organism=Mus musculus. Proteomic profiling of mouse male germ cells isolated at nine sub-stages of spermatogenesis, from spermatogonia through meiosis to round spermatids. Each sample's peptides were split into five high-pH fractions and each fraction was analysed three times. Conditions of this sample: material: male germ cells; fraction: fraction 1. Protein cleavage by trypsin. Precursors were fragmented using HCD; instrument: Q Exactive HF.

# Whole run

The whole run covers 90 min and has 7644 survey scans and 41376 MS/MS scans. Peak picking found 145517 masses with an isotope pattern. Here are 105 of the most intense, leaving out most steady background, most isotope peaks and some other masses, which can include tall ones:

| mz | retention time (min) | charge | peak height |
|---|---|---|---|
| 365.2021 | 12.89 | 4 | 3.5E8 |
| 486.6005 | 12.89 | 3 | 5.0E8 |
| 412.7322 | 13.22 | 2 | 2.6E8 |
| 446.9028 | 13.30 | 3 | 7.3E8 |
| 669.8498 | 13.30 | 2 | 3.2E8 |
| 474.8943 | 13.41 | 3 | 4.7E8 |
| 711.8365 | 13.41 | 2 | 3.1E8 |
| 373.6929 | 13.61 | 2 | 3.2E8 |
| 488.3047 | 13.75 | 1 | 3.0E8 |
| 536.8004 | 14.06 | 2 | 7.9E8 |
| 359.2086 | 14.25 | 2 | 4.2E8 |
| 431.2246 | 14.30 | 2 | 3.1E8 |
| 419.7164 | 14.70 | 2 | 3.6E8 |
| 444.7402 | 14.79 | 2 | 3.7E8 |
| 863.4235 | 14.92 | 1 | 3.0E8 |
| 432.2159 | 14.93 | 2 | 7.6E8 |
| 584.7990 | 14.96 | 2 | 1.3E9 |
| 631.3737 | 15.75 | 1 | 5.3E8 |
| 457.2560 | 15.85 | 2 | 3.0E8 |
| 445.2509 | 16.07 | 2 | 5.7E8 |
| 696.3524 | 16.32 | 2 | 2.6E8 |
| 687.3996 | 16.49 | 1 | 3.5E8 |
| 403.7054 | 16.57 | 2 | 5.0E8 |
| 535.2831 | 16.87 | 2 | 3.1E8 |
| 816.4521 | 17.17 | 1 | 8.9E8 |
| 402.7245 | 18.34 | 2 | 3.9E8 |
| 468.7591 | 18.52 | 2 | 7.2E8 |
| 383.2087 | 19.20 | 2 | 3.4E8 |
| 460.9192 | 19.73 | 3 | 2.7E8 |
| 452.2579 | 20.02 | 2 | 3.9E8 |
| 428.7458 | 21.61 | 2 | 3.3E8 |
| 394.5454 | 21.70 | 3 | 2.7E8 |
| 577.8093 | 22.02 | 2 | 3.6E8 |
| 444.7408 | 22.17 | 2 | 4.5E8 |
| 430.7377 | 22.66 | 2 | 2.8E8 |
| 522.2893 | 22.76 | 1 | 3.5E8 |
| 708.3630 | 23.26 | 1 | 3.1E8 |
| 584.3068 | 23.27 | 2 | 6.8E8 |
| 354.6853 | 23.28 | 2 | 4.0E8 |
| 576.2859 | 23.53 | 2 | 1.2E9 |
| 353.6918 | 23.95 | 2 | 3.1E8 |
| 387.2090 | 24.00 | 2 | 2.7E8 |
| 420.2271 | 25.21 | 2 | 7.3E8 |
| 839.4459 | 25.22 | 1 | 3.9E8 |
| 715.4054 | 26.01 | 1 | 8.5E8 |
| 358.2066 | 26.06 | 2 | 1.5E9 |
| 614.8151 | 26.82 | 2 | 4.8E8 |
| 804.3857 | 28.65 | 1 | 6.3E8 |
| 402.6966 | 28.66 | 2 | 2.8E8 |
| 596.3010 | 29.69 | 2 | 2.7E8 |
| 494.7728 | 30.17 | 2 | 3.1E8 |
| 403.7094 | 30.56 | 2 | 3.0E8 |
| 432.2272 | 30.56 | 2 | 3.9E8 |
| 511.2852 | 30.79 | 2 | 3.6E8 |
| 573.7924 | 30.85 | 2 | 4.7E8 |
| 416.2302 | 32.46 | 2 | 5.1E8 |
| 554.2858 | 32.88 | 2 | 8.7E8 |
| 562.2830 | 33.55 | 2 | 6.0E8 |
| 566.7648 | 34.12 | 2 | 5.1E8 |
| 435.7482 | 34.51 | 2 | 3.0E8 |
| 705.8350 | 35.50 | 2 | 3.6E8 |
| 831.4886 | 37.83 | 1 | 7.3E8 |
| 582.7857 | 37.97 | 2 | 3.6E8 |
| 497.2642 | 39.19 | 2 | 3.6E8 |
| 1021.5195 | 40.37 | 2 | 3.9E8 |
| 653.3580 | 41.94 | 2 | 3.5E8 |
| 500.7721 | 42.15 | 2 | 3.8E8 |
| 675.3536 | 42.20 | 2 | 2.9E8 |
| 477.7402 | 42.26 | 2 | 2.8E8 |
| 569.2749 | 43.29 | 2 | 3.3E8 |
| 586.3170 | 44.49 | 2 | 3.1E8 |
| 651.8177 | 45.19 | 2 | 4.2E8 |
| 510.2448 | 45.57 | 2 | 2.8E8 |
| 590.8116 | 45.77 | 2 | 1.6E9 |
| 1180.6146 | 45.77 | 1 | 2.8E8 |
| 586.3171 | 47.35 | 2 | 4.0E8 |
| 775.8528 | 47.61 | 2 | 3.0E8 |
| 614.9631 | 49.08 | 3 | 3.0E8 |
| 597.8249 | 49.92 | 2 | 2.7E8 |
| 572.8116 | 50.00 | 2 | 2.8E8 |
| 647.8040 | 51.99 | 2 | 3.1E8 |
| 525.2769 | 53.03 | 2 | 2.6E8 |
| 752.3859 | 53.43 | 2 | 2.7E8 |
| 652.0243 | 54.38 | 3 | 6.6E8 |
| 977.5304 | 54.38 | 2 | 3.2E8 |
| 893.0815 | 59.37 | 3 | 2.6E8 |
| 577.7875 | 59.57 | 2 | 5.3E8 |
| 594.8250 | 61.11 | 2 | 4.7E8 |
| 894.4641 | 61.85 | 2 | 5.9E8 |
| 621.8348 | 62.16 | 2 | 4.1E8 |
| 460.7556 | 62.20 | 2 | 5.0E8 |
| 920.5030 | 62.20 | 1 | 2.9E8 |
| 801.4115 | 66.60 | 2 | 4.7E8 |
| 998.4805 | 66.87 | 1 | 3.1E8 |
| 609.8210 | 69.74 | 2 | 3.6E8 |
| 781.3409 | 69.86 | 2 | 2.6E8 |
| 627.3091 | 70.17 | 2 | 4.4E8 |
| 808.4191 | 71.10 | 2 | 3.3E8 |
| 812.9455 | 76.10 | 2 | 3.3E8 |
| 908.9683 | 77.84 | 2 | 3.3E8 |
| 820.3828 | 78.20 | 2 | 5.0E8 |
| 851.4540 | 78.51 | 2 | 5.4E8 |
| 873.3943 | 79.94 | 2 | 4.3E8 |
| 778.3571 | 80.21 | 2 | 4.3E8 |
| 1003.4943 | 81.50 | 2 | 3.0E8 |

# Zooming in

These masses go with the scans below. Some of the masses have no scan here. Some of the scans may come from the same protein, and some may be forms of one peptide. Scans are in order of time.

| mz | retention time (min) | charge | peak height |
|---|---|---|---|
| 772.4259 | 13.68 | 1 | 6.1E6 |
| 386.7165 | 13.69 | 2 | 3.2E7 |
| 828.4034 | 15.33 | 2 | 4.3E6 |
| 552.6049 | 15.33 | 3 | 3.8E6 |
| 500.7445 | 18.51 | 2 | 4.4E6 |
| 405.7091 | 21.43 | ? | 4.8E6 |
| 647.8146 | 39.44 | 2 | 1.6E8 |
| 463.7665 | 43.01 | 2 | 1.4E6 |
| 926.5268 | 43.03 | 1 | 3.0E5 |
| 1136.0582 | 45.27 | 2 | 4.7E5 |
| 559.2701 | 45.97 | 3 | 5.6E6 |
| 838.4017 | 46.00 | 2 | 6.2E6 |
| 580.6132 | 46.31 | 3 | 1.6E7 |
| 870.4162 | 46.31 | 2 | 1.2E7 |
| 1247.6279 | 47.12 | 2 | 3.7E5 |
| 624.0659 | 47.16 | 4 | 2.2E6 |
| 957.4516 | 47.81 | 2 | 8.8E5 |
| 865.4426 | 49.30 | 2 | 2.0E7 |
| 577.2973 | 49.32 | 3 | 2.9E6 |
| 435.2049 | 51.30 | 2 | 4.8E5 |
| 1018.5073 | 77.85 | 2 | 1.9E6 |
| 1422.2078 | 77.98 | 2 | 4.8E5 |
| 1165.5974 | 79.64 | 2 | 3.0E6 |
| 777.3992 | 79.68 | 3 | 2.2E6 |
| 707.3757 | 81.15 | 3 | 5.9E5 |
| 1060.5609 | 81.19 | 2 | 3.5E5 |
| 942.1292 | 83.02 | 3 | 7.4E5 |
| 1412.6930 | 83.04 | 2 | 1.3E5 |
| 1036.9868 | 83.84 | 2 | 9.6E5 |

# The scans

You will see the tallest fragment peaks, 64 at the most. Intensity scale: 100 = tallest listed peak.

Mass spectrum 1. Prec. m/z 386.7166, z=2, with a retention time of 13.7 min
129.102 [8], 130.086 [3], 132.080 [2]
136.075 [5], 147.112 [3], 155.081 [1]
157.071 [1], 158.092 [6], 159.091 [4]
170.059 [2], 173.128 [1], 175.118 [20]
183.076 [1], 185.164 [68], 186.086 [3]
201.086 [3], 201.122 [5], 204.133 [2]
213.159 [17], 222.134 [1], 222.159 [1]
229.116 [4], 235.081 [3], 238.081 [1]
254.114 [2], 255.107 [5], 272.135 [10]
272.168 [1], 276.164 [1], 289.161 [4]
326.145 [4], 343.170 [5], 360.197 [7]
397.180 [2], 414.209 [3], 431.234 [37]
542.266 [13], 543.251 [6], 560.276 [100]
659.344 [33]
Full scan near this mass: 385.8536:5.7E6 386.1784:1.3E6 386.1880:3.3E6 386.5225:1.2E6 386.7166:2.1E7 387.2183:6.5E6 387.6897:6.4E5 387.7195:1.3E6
Fragment ions: 175.118 y1 | 289.161 y2 | 360.197 y3 | 431.234 y4 | 560.276 y5 | 659.344 y6 | 213.159 b2 | 158.092 y1-17 | 272.135 y2-17 | 343.170 y3-17 | 414.209 y4-17 | 542.266 y5-18 | 543.251 y5-17 | 185.164 a2 | 183.076 int. EA-18 | 186.086 int. AN | 201.086 int. EA | 201.122 int. VE-28 | 229.116 int. VE
Possible peptides:
1) IVEAANR | secure, 99%

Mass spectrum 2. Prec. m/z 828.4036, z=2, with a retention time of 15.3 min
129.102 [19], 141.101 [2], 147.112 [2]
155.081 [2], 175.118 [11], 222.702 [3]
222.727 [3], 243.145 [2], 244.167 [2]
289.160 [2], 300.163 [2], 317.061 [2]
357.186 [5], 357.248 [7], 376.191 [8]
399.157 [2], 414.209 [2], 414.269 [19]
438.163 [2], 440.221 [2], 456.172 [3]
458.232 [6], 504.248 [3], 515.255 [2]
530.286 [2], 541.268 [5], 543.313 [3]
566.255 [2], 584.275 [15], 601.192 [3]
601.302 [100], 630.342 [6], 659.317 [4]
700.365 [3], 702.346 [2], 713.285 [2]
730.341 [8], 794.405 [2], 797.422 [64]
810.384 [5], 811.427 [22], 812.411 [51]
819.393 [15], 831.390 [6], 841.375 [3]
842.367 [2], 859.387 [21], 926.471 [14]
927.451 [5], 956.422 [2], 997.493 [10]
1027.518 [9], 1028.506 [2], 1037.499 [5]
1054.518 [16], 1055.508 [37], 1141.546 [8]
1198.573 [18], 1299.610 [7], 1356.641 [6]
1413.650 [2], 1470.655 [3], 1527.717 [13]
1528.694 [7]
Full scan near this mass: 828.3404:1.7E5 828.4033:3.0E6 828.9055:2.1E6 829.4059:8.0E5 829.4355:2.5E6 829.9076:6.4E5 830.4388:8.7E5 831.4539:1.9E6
Fragment ions: 175.118 y1 | 289.160 y2 | 376.191 y3 | 504.248 y5 | 601.302 y6 | 700.365 y7 | 797.422 y8 | 926.471 y9 | 997.493 y10 | 1054.518 y11 | 1141.546 y12 | 1198.573 y13 | 1299.610 y14 | 1356.641 y15 | 1413.650 y16 | 1470.655 y17 | 1527.717 y18 | 243.145 b3 | 300.163 b4 | 357.186 b5 | 458.232 b6 | 515.255 b7 | 659.317 b9 | 730.341 b10 | 859.387 b11 | 956.422 b12 | 1055.508 b13 | 440.221 b6-18 | 584.275 b8-18 | 841.375 b11-18 | 842.367 b11-17 | 1037.499 b13-18 | 702.346 a10 | 831.390 a11 | 819.393 prec-18(2+) | 155.081 int. PG
Possible peptides:
1) KGGGGTGSGAEPVPGASNR | secure, 99%

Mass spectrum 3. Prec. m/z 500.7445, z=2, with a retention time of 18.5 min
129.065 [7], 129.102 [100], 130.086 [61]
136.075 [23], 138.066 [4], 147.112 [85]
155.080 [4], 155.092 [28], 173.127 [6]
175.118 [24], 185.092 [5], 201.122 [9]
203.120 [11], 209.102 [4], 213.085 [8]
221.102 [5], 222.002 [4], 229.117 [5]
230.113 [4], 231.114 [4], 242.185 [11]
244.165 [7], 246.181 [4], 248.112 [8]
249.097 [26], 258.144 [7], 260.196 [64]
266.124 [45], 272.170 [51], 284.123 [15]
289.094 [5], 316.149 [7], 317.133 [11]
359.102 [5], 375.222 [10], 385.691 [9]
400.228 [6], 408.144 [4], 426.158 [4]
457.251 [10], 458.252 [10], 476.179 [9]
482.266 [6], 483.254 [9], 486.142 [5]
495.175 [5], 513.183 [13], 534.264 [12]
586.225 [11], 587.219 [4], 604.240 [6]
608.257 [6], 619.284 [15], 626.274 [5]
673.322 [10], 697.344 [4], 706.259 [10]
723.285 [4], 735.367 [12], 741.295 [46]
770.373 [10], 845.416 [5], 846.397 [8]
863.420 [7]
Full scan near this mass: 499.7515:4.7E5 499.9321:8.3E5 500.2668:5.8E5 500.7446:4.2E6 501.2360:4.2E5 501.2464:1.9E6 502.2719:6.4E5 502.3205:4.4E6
Fragment ions: 147.112 y1 | 260.196 y2 | 375.222 y3 | 735.367 y6 | 863.420 y7 | 266.124 b2 | 426.158 b3 | 513.183 b4 | 626.274 b5 | 741.295 b6 | 129.102 y1-18 | 130.086 y1-17 | 242.185 y2-18 | 845.416 y7-18 | 846.397 y7-17 | 248.112 b2-18 | 249.097 b2-17 | 408.144 b3-18 | 495.175 b4-18 | 608.257 b5-18 | 723.285 b6-18 | 173.127 int. SI-28 | 201.122 int. SI | 229.117 int. ID | 289.094 int. QC[Carbamidomethyl] | 316.149 int. SID | 476.179 int. C[Carbamidomethyl]SID
Possible peptides:
1) HQC[Carbamidomethyl]SIDLK | secure, 99%

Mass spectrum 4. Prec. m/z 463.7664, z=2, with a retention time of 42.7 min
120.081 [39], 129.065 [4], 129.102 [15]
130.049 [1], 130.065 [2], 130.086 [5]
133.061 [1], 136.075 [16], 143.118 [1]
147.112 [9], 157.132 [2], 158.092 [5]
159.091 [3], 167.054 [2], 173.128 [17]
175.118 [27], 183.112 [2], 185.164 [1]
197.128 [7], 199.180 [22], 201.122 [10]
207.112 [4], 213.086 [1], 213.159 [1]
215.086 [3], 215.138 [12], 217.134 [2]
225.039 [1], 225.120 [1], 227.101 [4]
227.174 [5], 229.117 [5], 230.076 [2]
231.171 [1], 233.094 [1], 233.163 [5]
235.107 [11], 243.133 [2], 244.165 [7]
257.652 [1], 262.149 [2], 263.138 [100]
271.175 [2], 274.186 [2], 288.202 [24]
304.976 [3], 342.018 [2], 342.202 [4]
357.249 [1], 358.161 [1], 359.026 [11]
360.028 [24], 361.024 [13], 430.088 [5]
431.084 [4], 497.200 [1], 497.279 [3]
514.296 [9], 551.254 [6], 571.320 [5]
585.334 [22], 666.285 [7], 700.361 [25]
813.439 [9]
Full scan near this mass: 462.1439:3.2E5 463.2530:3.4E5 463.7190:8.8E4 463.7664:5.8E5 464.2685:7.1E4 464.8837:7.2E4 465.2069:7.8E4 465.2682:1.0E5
Fragment ions: 175.118 y1 | 288.202 y2 | 514.296 y4 | 257.652 y4(2+) | 585.334 y5 | 700.361 y6 | 813.439 y7 | 227.174 b2 | 342.202 b3 | 158.092 y1-17 | 271.175 y2-17 | 199.180 a2
Possible peptides:
1) ILDAPEIR | secure, 99%

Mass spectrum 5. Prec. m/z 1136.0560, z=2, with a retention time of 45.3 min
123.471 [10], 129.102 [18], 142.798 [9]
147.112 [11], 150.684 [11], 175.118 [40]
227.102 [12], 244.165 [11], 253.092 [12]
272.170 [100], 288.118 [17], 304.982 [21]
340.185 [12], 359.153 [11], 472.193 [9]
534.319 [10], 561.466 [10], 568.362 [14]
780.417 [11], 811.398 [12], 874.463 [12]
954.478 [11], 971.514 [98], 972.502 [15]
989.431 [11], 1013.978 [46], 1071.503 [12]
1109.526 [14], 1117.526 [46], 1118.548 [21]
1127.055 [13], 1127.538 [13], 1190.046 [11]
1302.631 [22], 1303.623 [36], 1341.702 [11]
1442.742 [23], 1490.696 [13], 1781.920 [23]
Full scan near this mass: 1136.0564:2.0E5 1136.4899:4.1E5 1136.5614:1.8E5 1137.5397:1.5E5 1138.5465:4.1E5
Fragment ions: 147.112 y1 | 534.319 y5 | 874.463 y8 | 971.514 y9 | 1341.702 y12 | 1442.742 y13 | 1781.920 y16 | 129.102 y1-18 | 954.478 y9-17 | 1127.055 prec-18(2+) | 1127.538 prec-17(2+) | 288.118 int. GET | 340.185 int. PEL | 359.153 int. AGET
Possible peptides:
1) MAGETPELTLEQPPQDASTKK | probable, 90%

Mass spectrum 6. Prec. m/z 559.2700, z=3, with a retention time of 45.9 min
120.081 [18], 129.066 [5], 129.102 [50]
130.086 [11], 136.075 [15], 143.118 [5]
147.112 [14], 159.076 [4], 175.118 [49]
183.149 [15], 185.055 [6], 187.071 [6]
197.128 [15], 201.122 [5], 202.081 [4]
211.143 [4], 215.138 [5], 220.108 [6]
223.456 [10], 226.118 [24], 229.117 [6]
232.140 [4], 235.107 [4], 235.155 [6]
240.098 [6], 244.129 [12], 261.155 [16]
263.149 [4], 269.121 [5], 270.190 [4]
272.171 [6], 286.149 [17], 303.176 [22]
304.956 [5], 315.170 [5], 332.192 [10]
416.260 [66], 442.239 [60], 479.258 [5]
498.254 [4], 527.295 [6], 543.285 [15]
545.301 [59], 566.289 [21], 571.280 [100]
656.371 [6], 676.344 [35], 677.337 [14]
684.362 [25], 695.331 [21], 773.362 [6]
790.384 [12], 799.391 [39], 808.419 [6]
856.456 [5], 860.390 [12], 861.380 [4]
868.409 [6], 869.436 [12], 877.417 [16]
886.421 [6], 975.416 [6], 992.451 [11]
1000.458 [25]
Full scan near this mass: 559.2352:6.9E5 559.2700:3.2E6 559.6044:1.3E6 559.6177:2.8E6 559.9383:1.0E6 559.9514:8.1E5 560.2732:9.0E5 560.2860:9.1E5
Fragment ions: 175.118 y1 | 303.176 y2 | 416.260 y3 | 545.301 y4 | 676.344 y5 | 790.384 y6 | 877.417 y7 | 992.451 y8 | 270.190 b2 | 442.239 b4 | 571.280 b5 | 684.362 b6 | 799.391 b7 | 886.421 b8 | 1000.458 b9 | 527.295 y4-18 | 773.362 y6-17 | 860.390 y7-17 | 975.416 y8-17 | 868.409 b8-18 | 543.285 a5 | 656.371 a6 | 201.122 int. LD-28 | 202.081 int. SN | 229.117 int. LD
Possible peptides:
1) RIGDELDSNMELQR | secure, 99%
Further peaks fit a co-eluting peptide: DKPITGEQIESFANK/3 at m/z 559.62, with 147.112 y1 | 244.129 b2 | 261.155 y2 | 332.192 y3 | 479.258 y4 | 566.289 y5 | 695.331 y6 | 808.419 y7 | 869.436 b8

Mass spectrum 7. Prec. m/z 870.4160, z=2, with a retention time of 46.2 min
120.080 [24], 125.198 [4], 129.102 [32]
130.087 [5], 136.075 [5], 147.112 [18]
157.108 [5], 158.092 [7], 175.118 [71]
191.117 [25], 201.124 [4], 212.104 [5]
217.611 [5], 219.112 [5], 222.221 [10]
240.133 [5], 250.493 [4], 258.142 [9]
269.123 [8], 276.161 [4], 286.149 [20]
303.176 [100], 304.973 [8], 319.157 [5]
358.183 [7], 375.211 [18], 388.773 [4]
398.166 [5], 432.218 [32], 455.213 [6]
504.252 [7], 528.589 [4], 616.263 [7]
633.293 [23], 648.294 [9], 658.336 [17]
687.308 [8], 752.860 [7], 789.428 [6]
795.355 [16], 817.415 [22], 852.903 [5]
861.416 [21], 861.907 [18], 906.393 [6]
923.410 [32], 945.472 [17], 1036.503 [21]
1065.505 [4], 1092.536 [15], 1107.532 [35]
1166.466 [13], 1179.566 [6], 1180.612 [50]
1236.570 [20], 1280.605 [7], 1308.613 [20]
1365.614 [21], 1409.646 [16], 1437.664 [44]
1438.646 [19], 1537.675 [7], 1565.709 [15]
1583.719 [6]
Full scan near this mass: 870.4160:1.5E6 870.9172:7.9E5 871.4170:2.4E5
Fragment ions: 175.118 y1 | 303.176 y2 | 432.218 y3 | 648.294 y5 | 795.355 y6 | 923.410 y7 | 1036.503 y8 | 1107.532 y9 | 1236.570 y10 | 1365.614 y11 | 219.112 b2 | 375.211 b3 | 504.252 b4 | 633.293 b5 | 817.415 b7 | 945.472 b8 | 1092.536 b9 | 1179.566 b10 | 1308.613 b11 | 1437.664 b12 | 1565.709 b13 | 157.108 y1-18 | 158.092 y1-17 | 286.149 y2-17 | 906.393 y7-17 | 358.183 b3-17 | 616.263 b5-17 | 687.308 b6-17 | 191.117 a2 | 861.416 prec-18(2+) | 861.907 prec-17(2+) | 120.080 imm(F)
Possible peptides:
1) AFREEAIQFSEEQR | secure, 99%

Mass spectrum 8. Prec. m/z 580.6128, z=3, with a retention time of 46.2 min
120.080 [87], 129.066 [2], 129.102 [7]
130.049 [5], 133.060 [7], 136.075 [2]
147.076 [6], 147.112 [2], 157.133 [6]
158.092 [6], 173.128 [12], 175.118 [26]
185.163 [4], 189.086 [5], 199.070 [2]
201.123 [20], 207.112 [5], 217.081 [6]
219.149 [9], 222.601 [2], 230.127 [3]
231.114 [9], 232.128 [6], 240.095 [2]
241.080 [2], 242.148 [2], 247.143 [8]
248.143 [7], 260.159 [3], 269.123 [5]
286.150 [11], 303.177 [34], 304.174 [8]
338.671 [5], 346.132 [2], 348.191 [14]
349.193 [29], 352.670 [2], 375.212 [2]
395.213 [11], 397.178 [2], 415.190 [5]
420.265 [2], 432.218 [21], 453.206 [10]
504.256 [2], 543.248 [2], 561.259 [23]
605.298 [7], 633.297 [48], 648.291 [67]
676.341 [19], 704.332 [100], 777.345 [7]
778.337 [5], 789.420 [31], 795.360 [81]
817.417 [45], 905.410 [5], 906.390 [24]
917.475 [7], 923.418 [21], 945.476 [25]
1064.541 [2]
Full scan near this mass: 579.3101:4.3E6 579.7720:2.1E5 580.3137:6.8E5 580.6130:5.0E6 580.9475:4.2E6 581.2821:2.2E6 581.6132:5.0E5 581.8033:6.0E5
The same neutral mass as scan 7, at another charge and at about the same time. Recurring here: that scan's b7, b8, y1, y2, y3, y5, y6 and y7.
Fragment ions: 175.118 y1 | 303.177 y2 | 432.218 y3 | 561.259 y4 | 648.291 y5 | 795.360 y6 | 923.418 y7 | 375.212 b3 | 504.256 b4 | 633.297 b5 | 704.332 b6 | 352.670 b6(2+) | 817.417 b7 | 945.476 b8 | 158.092 y1-17 | 286.150 y2-17 | 415.190 y3-17 | 543.248 y4-18 | 777.345 y6-18 | 778.337 y6-17 | 905.410 y7-18 | 906.390 y7-17 | 453.206 y7-18(2+) | 605.298 a5 | 676.341 a6 | 789.420 a7 | 917.475 a8 | 189.086 int. SE-28 | 199.070 int. SE-18 | 217.081 int. SE | 242.148 int. IQ | 304.174 int. FR | 120.080 imm(F)
Possible peptides:
1) AFREEAIQFSEEQR | secure, 99%

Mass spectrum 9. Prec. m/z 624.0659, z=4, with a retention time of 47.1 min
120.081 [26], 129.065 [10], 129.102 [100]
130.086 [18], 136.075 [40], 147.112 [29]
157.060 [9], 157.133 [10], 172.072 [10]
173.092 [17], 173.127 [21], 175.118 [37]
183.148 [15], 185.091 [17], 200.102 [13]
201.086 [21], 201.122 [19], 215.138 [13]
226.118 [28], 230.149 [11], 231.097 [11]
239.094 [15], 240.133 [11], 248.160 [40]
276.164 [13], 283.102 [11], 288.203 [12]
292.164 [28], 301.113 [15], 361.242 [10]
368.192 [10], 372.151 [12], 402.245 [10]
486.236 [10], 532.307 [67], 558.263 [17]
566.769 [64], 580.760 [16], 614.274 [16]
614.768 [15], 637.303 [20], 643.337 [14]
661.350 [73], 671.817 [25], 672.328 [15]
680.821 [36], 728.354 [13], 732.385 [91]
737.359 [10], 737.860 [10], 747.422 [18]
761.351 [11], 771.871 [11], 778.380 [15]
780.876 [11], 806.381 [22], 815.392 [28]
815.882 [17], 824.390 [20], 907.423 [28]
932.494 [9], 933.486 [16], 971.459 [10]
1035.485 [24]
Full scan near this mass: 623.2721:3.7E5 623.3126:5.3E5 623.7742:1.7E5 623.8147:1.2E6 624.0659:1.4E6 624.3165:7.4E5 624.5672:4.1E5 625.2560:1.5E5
Fragment ions: 147.112 y1 | 248.160 y2 | 361.242 y3 | 532.307 y5 | 661.350 y6 | 732.385 y7 | 932.494 y9 | 292.164 b2 | 580.760 b9(2+) | 637.303 b10(2+) | 680.821 b11(2+) | 737.359 b12(2+) | 780.876 b13(2+) | 824.390 b14(2+) | 129.102 y1-18 | 130.086 y1-17 | 230.149 y2-18 | 643.337 y6-18 | 671.817 b11-18(2+) | 728.354 b12-18(2+) | 771.871 b13-18(2+) | 815.392 b14-18(2+) | 815.882 b14-17(2+) | 172.072 int. GN | 173.092 int. AE-28 | 173.127 int. IS-28 | 201.086 int. AE | 201.122 int. IS | 215.138 int. IT | 231.097 int. TE | 283.102 int. EGN-18 | 301.113 int. EGN | 372.151 int. AEGN | 136.075 imm(Y) | 737.860 b12(2+) isotope
Possible peptides:
1) YKTEKEEDHISISSLAEGNITK at M+1 | secure, 99%

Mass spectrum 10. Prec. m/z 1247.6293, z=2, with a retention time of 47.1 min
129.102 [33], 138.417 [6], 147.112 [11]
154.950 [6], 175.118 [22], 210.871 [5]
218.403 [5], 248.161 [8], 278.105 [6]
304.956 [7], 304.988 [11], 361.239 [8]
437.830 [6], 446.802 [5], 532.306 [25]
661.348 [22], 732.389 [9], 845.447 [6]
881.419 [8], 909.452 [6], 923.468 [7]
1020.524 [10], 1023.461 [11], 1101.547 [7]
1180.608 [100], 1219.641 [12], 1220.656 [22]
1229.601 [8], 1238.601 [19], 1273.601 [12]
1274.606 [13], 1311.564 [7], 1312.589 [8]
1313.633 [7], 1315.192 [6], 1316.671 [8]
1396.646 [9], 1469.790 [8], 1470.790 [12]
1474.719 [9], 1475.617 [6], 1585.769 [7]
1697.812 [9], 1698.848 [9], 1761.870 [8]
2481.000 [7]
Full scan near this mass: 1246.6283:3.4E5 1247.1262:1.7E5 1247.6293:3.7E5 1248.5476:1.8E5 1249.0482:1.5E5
Fragment ions: 147.112 y1 | 248.161 y2 | 361.239 y3 | 532.306 y5 | 661.348 y6 | 732.389 y7 | 1219.641 y12 | 1469.790 y14 | 1023.461 b8 | 1273.601 b10 | 129.102 y1-18 | 1220.656 y12 isotope | 1274.606 b10 isotope | 1470.790 y14 isotope
Possible peptides:
1) YKTEKEEDHISISSLAEGNITK at M+2 | probable, 90%

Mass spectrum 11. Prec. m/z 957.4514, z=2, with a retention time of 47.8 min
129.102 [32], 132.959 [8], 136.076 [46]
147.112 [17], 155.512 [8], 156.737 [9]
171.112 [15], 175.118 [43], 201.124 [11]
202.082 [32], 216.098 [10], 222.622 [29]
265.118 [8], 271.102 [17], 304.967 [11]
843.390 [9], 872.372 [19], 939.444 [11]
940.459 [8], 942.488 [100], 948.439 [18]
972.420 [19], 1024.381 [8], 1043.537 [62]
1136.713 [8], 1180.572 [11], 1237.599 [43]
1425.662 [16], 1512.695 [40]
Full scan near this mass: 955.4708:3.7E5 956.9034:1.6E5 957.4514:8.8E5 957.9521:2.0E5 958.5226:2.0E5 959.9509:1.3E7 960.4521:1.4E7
Fragment ions: 175.118 y1 | 942.488 y8 | 1043.537 y9 | 1180.572 y10 | 1237.599 y11 | 1425.662 y13 | 1512.695 y14 | 202.082 b2 | 972.420 b10 | 271.102 b3-18 | 948.439 prec-18(2+) | 171.112 int. AV | 201.124 int. SL
Possible peptides:
1) NSSLSGMGHTPELEEAVR | probable, 90%

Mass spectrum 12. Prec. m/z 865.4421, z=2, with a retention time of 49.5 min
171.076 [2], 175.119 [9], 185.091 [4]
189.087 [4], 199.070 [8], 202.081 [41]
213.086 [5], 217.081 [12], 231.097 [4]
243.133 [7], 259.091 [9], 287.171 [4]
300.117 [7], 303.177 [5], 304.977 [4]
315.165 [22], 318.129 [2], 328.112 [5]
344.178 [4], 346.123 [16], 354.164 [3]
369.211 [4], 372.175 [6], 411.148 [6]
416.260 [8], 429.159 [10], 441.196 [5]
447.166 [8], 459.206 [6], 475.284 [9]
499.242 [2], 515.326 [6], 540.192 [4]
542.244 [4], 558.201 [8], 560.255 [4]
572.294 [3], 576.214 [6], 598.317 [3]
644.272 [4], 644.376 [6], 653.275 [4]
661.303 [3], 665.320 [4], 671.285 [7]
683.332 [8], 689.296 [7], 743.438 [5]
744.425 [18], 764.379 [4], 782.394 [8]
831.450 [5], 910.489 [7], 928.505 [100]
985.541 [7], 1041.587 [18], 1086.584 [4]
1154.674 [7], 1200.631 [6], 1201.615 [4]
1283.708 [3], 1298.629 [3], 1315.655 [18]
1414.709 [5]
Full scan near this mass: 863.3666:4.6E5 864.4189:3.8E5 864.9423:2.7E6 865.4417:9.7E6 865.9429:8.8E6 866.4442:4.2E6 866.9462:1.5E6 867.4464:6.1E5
Fragment ions: 475.284 y4 | 744.425 y7 | 831.450 y8 | 928.505 y9 | 1041.587 y10 | 1154.674 y11 | 1283.708 y12 | 231.097 b2 | 318.129 b3 | 447.166 b4 | 576.214 b5 | 689.296 b6 | 910.489 y9-18 | 213.086 b2-18 | 300.117 b3-18 | 429.159 b4-18 | 558.201 b5-18 | 671.285 b6-18 | 661.303 a6 | 171.076 int. TS-18 | 185.091 int. PS | 189.087 int. TS | 199.070 int. SE-18 | 217.081 int. SE | 243.133 int. EL | 259.091 int. EE | 328.112 int. SEE-18 | 346.123 int. SEE | 354.164 int. EEL-18 | 372.175 int. EEL | 459.206 int. SEEL | 598.317 int. PTATQV
Possible peptides:
1) ETSEELLPSPTATQVK | secure, 99%

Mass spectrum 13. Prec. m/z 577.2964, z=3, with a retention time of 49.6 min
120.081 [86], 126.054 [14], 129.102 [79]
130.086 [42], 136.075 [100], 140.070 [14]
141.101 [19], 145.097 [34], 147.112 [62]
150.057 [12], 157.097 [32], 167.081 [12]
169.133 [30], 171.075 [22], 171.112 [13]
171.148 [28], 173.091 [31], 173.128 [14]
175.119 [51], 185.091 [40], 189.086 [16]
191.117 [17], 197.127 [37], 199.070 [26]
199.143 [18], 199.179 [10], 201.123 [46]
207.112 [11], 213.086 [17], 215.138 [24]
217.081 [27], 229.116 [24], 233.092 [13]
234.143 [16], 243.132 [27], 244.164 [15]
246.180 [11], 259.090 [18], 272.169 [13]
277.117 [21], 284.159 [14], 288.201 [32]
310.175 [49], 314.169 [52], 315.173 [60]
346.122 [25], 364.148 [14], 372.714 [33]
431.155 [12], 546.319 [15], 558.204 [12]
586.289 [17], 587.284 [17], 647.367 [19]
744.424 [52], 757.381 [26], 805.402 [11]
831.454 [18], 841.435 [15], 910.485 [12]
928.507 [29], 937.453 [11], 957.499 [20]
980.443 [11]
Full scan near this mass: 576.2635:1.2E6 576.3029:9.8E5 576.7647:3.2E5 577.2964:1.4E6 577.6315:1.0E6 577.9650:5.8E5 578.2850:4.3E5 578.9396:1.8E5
Same neutral mass as scan 12, in a different charge state and at about the same time. The peaks in common include scan 12's y7, y8 and y9.
Fragment ions: 147.112 y1 | 246.180 y2 | 546.319 y5 | 647.367 y6 | 744.424 y7 | 372.714 y7(2+) | 831.454 y8 | 928.507 y9 | 129.102 y1-18 | 130.086 y1-17 | 910.485 y9-18 | 213.086 b2-18 | 558.204 b5-18
Possible peptides:
1) ETSEELLPSPTATQVK | probable, 90%

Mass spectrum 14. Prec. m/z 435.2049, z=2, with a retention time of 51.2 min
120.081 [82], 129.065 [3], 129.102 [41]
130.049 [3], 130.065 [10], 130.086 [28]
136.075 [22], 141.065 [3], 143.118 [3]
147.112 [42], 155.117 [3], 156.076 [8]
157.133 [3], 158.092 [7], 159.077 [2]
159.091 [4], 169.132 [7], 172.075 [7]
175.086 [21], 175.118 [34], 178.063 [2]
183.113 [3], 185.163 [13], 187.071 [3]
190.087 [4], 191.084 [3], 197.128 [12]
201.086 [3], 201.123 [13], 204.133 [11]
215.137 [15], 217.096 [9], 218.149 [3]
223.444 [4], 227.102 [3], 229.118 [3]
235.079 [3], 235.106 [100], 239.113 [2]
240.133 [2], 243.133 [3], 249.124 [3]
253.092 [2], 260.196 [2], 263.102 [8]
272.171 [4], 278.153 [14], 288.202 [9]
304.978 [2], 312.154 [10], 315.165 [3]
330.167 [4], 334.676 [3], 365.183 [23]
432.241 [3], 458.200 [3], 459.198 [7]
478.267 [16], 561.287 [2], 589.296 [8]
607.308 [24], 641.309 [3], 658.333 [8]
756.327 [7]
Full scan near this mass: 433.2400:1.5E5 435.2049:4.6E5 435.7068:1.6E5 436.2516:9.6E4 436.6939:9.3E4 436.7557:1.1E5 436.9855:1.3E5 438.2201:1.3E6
Fragment ions: 147.112 y1 | 278.153 y2 | 365.183 y3 | 478.267 y4 | 607.308 y5 | 263.102 b2 | 129.102 y1-18 | 130.086 y1-17 | 589.296 y5-18 | 235.106 a2 | 183.113 int. LS-18 | 201.123 int. LS | 215.137 int. EL-28 | 243.133 int. EL | 312.154 int. ELS-18 | 330.167 int. ELS | 120.081 imm(F)
Possible peptides:
1) DFELSMK | secure, 98%

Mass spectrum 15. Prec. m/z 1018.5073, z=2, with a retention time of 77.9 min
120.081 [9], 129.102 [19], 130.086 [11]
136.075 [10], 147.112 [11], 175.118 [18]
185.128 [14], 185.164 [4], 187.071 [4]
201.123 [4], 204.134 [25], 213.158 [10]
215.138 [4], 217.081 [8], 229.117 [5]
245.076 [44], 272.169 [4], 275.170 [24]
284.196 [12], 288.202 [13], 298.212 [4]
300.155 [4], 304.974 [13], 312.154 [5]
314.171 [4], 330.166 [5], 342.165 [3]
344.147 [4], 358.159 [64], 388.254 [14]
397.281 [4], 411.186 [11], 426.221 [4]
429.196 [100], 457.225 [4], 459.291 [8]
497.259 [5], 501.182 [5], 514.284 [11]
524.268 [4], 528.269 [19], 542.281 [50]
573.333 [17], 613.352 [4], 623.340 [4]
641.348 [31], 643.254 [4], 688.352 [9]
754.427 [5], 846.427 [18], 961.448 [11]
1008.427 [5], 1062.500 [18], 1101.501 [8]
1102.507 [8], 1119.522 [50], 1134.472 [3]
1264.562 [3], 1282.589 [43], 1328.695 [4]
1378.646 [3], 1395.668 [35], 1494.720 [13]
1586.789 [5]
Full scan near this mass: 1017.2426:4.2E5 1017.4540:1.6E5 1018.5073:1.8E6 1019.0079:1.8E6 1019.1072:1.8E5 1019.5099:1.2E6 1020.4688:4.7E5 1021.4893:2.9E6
Fragment ions: 147.112 y1 | 204.134 y2 | 275.170 y3 | 388.254 y4 | 459.291 y5 | 573.333 y6 | 688.352 y7 | 846.427 y9 | 961.448 y10 | 1062.500 y11 | 1119.522 y12 | 1282.589 y13 | 1395.668 y14 | 245.076 b2 | 358.159 b3 | 429.196 b4 | 542.281 b5 | 641.348 b6 | 754.427 b7 | 129.102 y1-18 | 130.086 y1-17 | 1378.646 y14-17 | 411.186 b4-18 | 524.268 b5-18 | 623.340 b6-18 | 217.081 a2 | 330.166 a3 | 514.284 a5 | 613.352 a6 | 185.128 int. IA | 185.164 int. LV-28 | 213.158 int. LV | 284.196 int. ALV | 298.212 int. IAL | 314.171 int. EIA | 397.281 int. IALV | 136.075 imm(Y)
Possible peptides:
1) DEIALVLYGTDGTDNALAGK | secure, 99%

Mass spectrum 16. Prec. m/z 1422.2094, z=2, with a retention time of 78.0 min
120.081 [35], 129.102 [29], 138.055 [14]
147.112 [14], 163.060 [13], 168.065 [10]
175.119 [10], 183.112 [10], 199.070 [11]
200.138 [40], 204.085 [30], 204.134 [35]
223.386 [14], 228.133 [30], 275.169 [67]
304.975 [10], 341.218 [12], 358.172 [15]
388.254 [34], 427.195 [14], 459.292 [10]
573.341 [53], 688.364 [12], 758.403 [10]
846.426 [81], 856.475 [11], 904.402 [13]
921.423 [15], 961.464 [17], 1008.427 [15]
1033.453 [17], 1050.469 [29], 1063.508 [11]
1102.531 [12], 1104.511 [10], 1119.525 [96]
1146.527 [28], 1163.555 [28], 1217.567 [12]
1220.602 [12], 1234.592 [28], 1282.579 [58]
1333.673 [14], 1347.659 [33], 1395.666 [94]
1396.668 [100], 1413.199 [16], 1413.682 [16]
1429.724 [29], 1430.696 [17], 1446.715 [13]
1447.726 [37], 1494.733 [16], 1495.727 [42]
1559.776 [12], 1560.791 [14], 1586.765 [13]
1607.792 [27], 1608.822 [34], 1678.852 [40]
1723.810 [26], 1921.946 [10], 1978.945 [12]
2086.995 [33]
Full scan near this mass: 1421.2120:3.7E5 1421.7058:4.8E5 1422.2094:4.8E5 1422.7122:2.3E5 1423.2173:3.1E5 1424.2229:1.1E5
Fragment ions: 147.112 y1 | 204.134 y2 | 275.169 y3 | 388.254 y4 | 459.292 y5 | 573.341 y6 | 688.364 y7 | 846.426 y9 | 961.464 y10 | 1119.525 y12 | 1282.579 y13 | 1395.666 y14 | 1494.733 y15 | 1678.852 y17 | 228.133 b2 | 921.423 b8 | 1050.469 b9 | 1163.555 b10 | 1234.592 b11 | 1347.659 b12 | 129.102 y1-18 | 358.172 b3-17 | 904.402 b8-17 | 1033.453 b9-17 | 1146.527 b10-17 | 1217.567 b11-17 | 1429.724 b13-17 | 1978.945 b18-17 | 200.138 a2 | 120.081 imm(F) | 1396.668 y14 isotope | 1495.727 y15 isotope
Possible peptides:
1) QVFSESKDEIALVLYGTDGTDNALAGK at M+2 | secure, 99%

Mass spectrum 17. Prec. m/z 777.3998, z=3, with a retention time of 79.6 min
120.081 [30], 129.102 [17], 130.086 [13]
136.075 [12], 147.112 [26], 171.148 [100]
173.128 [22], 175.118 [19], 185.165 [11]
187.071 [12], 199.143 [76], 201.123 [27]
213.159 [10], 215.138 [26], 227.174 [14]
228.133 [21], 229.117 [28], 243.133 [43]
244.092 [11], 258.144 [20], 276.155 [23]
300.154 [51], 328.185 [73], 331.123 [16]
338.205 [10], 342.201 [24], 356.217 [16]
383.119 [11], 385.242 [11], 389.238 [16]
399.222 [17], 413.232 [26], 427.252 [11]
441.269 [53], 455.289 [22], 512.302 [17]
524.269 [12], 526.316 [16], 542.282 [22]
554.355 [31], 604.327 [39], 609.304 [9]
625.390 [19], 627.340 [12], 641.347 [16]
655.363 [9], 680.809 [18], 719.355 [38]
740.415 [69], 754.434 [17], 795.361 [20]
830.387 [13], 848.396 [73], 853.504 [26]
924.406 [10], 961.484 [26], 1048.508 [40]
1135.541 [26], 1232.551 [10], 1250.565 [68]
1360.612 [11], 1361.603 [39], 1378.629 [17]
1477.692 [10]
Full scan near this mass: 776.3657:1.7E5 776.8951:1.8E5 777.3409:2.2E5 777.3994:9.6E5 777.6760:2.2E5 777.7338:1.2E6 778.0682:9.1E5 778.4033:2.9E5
Fragment ions: 147.112 y1 | 276.155 y2 | 389.238 y3 | 604.327 y5 | 719.355 y6 | 848.396 y7 | 961.484 y8 | 1048.508 y9 | 1135.541 y10 | 1250.565 y11 | 1378.629 y12 | 1477.692 y13 | 199.143 b2 | 328.185 b3 | 441.269 b4 | 554.355 b5 | 625.390 b6 | 740.415 b7 | 853.504 b8 | 129.102 y1-18 | 130.086 y1-17 | 258.144 y2-18 | 830.387 y7-18 | 1232.551 y11-18 | 1360.612 y12-18 | 1361.603 y12-17 | 680.809 y12-18(2+) | 171.148 a2 | 173.128 int. SL-28 | 185.165 int. IV-28 | 187.071 int. AD | 201.123 int. SL | 213.159 int. IV | 215.138 int. EL-28 | 227.174 int. LL | 228.133 int. VQ | 229.117 int. VE | 243.133 int. EL | 244.092 int. QN[Deamidated] | 300.154 int. LAD | 331.123 int. QN[Deamidated]S | 338.205 int. ELL-18 | 342.201 int. VEL | 356.217 int. ELL | 399.222 int. ADIV | 427.252 int. ELLA
Possible peptides:
1) VVELLADIVQN[Deamidated]SSLEDSQIEK | secure, 99%

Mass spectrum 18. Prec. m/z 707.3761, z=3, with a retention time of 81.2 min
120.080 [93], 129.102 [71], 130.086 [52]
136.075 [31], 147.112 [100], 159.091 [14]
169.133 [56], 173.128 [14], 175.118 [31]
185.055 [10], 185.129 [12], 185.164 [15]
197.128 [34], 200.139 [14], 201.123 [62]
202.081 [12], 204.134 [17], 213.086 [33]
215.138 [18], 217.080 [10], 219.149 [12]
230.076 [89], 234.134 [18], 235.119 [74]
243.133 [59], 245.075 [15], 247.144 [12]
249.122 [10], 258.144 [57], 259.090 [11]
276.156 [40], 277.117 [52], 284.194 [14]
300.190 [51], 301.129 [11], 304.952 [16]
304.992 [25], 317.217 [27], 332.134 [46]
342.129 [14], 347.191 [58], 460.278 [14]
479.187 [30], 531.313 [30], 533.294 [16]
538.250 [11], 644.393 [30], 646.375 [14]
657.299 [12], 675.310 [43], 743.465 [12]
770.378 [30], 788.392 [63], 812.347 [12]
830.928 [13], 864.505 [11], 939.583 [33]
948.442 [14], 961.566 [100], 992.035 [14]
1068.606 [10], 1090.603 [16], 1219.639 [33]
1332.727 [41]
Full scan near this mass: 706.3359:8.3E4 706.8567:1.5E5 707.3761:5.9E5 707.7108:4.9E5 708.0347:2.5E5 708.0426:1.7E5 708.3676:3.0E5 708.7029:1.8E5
Fragment ions: 147.112 y1 | 276.156 y2 | 347.191 y3 | 460.278 y4 | 531.313 y5 | 644.393 y6 | 743.465 y7 | 939.583 y9 | 1090.603 y10 | 1219.639 y11 | 1332.727 y12 | 992.035 y18(2+) | 235.119 b2 | 479.187 b4 | 675.310 b6 | 788.392 b7 | 830.928 b15(2+) | 129.102 y1-18 | 130.086 y1-17 | 258.144 y2-18 | 332.134 b3-18 | 657.299 b6-18 | 770.378 b7-18 | 169.133 int. PV-28 | 185.129 int. LA | 197.128 int. PV | 213.086 int. PD | 215.138 int. LE-28 | 217.080 int. DE-28 | 243.133 int. LE | 245.075 int. DE | 284.194 int. VLA | 342.129 int. PDE | 538.250 int. PDEPV
Possible peptides:
1) HPDEPVLLEEPVVLALAEK with a sodium ion in place of a proton (+21.982 Da); the site is not settled | probable, 90%

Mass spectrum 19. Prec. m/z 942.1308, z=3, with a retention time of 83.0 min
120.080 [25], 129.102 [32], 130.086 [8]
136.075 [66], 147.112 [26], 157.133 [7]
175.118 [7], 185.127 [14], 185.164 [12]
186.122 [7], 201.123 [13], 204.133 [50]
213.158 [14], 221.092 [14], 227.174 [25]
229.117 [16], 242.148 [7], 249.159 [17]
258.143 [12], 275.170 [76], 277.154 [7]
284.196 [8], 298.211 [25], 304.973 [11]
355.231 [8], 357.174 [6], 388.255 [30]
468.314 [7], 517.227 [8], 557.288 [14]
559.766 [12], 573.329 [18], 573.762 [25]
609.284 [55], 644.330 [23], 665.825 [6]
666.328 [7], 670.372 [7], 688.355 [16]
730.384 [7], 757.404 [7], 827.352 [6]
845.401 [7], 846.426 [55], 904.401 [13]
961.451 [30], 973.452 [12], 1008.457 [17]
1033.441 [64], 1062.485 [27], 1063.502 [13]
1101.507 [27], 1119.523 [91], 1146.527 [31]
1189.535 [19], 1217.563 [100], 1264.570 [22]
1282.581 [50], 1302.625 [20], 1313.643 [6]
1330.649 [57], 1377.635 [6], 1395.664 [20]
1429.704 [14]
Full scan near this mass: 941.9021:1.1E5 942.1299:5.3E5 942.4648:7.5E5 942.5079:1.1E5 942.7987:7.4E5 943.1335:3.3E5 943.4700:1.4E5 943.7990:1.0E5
Against scan 15, the neutral mass is about 788.37 Da heavier. Shared peaks include that scan's y6, y7, y9, y10, y11, y12, y13 and y14. Shifted by that mass: that scan's b2 to 1033.441 (b9 here), b3 to 1146.527 (b10 here), b4 to 1217.563 (b11 here), b5 to 1330.649 (b12 here), b6 to 1429.704 (b13 here).
Fragment ions: 147.112 y1 | 204.133 y2 | 275.170 y3 | 388.255 y4 | 573.329 y6 | 688.355 y7 | 846.426 y9 | 961.451 y10 | 1062.485 y11 | 1119.523 y12 | 1282.581 y13 | 1395.664 y14 | 904.401 b8 | 1033.441 b9 | 517.227 b9(2+) | 1146.527 b10 | 573.762 b10(2+) | 1217.563 b11 | 609.284 b11(2+) | 1330.649 b12 | 665.825 b12(2+) | 1429.704 b13 | 129.102 y1-18 | 130.086 y1-17 | 186.122 y2-18 | 258.143 y3-17 | 1101.507 y12-18 | 1264.570 y13-18 | 1302.625 b25-17(2+) | 157.133 int. IA-28 | 185.127 int. IA | 185.164 int. LV-28 | 213.158 int. LV | 221.092 int. YG | 242.148 int. LAG | 249.159 int. LY-28 | 277.154 int. LY | 284.196 int. ALV | 298.211 int. IAL | 120.080 imm(F) | 136.075 imm(Y) | 666.328 b12(2+) isotope
Possible peptides:
1) [Gln->pyro-Glu]-QVFSESKDEIALVLYGTDGTDNALAGK | secure, 99%

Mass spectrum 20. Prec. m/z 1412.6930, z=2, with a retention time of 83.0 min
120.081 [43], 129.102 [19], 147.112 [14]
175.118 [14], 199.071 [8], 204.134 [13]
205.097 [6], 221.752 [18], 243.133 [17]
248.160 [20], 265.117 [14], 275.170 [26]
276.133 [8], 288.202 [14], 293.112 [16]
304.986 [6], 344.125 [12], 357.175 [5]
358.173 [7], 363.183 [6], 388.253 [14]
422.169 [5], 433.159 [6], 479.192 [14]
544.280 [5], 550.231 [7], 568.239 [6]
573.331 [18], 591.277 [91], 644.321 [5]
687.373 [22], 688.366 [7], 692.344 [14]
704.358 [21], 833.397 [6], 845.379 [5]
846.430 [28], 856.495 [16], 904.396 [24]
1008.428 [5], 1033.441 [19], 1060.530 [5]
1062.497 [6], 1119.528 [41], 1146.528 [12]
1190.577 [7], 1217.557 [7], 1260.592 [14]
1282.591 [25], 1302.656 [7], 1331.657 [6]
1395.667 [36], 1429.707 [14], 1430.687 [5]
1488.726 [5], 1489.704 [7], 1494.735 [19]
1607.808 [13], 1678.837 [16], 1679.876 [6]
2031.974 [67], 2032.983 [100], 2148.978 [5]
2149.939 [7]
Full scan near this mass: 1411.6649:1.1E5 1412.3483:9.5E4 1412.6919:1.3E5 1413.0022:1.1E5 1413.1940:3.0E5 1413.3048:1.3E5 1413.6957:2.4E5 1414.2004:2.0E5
Same neutral mass as scan 19, at another charge and at about the same time. Shared peaks include that scan's y4, y6, y7, y9, y11, y12, y13 and y14.
Fragment ions: 147.112 y1 | 204.134 y2 | 275.170 y3 | 388.253 y4 | 573.331 y6 | 688.366 y7 | 846.430 y9 | 1062.497 y11 | 1119.528 y12 | 1282.591 y13 | 1395.667 y14 | 1494.735 y15 | 1607.808 y16 | 1678.837 y17 | 1190.577 y23(2+) | 358.173 b3 | 904.396 b8 | 1033.441 b9 | 1146.528 b10 | 1217.557 b11 | 1429.707 b13 | 129.102 y1-18 | 120.081 imm(F)
Possible peptides:
1) [Gln->pyro-Glu]-QVFSESKDEIALVLYGTDGTDNALAGK | secure, 99%

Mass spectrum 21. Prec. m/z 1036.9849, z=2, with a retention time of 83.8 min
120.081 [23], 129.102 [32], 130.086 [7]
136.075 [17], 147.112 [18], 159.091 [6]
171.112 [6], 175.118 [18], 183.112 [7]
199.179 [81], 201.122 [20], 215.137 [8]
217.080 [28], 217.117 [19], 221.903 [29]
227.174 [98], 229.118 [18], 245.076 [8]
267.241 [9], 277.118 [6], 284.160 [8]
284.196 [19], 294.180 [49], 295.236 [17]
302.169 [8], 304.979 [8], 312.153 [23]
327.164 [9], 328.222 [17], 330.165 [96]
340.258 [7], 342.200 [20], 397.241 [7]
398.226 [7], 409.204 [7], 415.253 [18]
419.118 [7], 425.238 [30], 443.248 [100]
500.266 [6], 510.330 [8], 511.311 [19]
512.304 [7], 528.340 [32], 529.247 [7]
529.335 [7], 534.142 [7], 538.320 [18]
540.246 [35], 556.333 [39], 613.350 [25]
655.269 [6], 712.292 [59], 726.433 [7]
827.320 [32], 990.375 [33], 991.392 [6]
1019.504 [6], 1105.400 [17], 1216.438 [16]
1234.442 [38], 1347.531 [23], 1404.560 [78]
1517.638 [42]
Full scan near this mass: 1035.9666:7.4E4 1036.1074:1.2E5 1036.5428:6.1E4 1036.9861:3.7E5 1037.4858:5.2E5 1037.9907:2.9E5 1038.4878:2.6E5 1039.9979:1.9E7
Fragment ions: 147.112 y1 | 294.180 y2 | 409.204 y3 | 540.246 y4 | 655.269 y5 | 712.292 y6 | 827.320 y7 | 990.375 y8 | 1105.400 y9 | 1234.442 y10 | 1347.531 y11 | 1404.560 y12 | 1517.638 y13 | 227.174 b2 | 328.222 b3 | 443.248 b4 | 556.333 b5 | 726.433 b7 | 129.102 y1-18 | 130.086 y1-17 | 1216.438 y10-18 | 425.238 b4-18 | 538.320 b5-18 | 199.179 a2 | 415.253 a4 | 528.340 a5 | 171.112 int. LG | 201.122 int. DI-28 | 215.137 int. LT | 217.080 int. TD | 229.118 int. DI | 245.076 int. ED | 284.196 int. ILG | 312.153 int. LTD-18 | 330.165 int. LTD | 342.200 int. DIL | 419.118 int. N[Deamidated]GDM | 120.081 imm(F) | 136.075 imm(Y)
Possible peptides:
1) LLTDILGIEDYN[Deamidated]GDMDFK | secure, 99%

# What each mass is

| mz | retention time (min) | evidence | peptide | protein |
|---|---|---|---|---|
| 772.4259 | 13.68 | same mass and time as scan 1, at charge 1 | IVEAANR | Ndufaf2 |
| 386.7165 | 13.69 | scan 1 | IVEAANR | Ndufaf2 |
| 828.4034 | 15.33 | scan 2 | KGGGGTGSGAEPVPGASNR | Unc119 |
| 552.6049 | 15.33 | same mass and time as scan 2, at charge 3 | KGGGGTGSGAEPVPGASNR | Unc119 |
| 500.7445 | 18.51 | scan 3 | HQC[Carbamidomethyl]SIDLK | Ddi2 (or a close relative) |
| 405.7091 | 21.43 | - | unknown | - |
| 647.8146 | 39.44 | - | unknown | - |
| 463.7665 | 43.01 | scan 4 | ILDAPEIR | Cdc20 |
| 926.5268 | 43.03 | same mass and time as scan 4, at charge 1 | ILDAPEIR | Cdc20 |
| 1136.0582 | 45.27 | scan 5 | MAGETPELTLEQPPQDASTKK | Bax |
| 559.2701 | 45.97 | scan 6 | RIGDELDSNMELQR | Bax |
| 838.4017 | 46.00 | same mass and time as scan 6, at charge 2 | RIGDELDSNMELQR | Bax |
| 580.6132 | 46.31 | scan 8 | AFREEAIQFSEEQR | Xrcc5 |
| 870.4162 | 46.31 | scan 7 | AFREEAIQFSEEQR | Xrcc5 |
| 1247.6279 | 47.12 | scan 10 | YKTEKEEDHISISSLAEGNITK at M+2 | Xrcc5 |
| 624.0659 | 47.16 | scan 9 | YKTEKEEDHISISSLAEGNITK at M+1 | Xrcc5 |
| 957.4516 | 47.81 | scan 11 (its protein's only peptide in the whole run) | NSSLSGMGHTPELEEAVR | Garre1 (rests on one peptide) |
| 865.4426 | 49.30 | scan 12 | ETSEELLPSPTATQVK | Ndufaf2 |
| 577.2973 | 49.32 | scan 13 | ETSEELLPSPTATQVK | Ndufaf2 |
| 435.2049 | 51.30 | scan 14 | DFELSMK | Plcl1 |
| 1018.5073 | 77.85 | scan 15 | DEIALVLYGTDGTDNALAGK | Xrcc5 |
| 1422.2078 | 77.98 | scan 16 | QVFSESKDEIALVLYGTDGTDNALAGK at M+2 | Xrcc5 |
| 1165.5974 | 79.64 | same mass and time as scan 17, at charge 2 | VVELLADIVQN[Deamidated]SSLEDSQIEK | Uqcrc1 |
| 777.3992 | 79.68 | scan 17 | VVELLADIVQN[Deamidated]SSLEDSQIEK | Uqcrc1 |
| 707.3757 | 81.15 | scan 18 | HPDEPVLLEEPVVLALAEK with a sodium ion in place of a proton (+21.982 Da); the site is not settled | Akr1a1 |
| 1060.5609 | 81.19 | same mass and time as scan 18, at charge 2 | HPDEPVLLEEPVVLALAEK + a sodium ion in place of a proton (+21.982 Da) (site open) | Akr1a1 |
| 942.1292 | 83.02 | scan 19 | [Gln->pyro-Glu]-QVFSESKDEIALVLYGTDGTDNALAGK | Xrcc5 |
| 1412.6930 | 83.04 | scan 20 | [Gln->pyro-Glu]-QVFSESKDEIALVLYGTDGTDNALAGK | Xrcc5 |
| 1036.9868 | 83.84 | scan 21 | LLTDILGIEDYN[Deamidated]GDMDFK | Pnpt1 |

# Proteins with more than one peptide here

- Scans 1, 12 and 13: 2 peptides of NADH dehydrogenase [ubiquinone] 1 alpha subcomplex assembly factor 2 (Ndufaf2, Q59J78). These scans cover residues 51-57 and 114-129 of its 168 residues.
- Scans 5 and 6: 2 peptides of Apoptosis regulator BAX (Bax, Q07813). These scans cover residues 38-58 and 65-78 of its 192 residues.
- Scans 7, 8, 9, 10, 15, 16, 19 and 20: 4 peptides of X-ray repair cross-complementing protein 5 (Xrcc5, P27641). These scans cover residues 45-71, 568-589 and 642-655 of its 732 residues.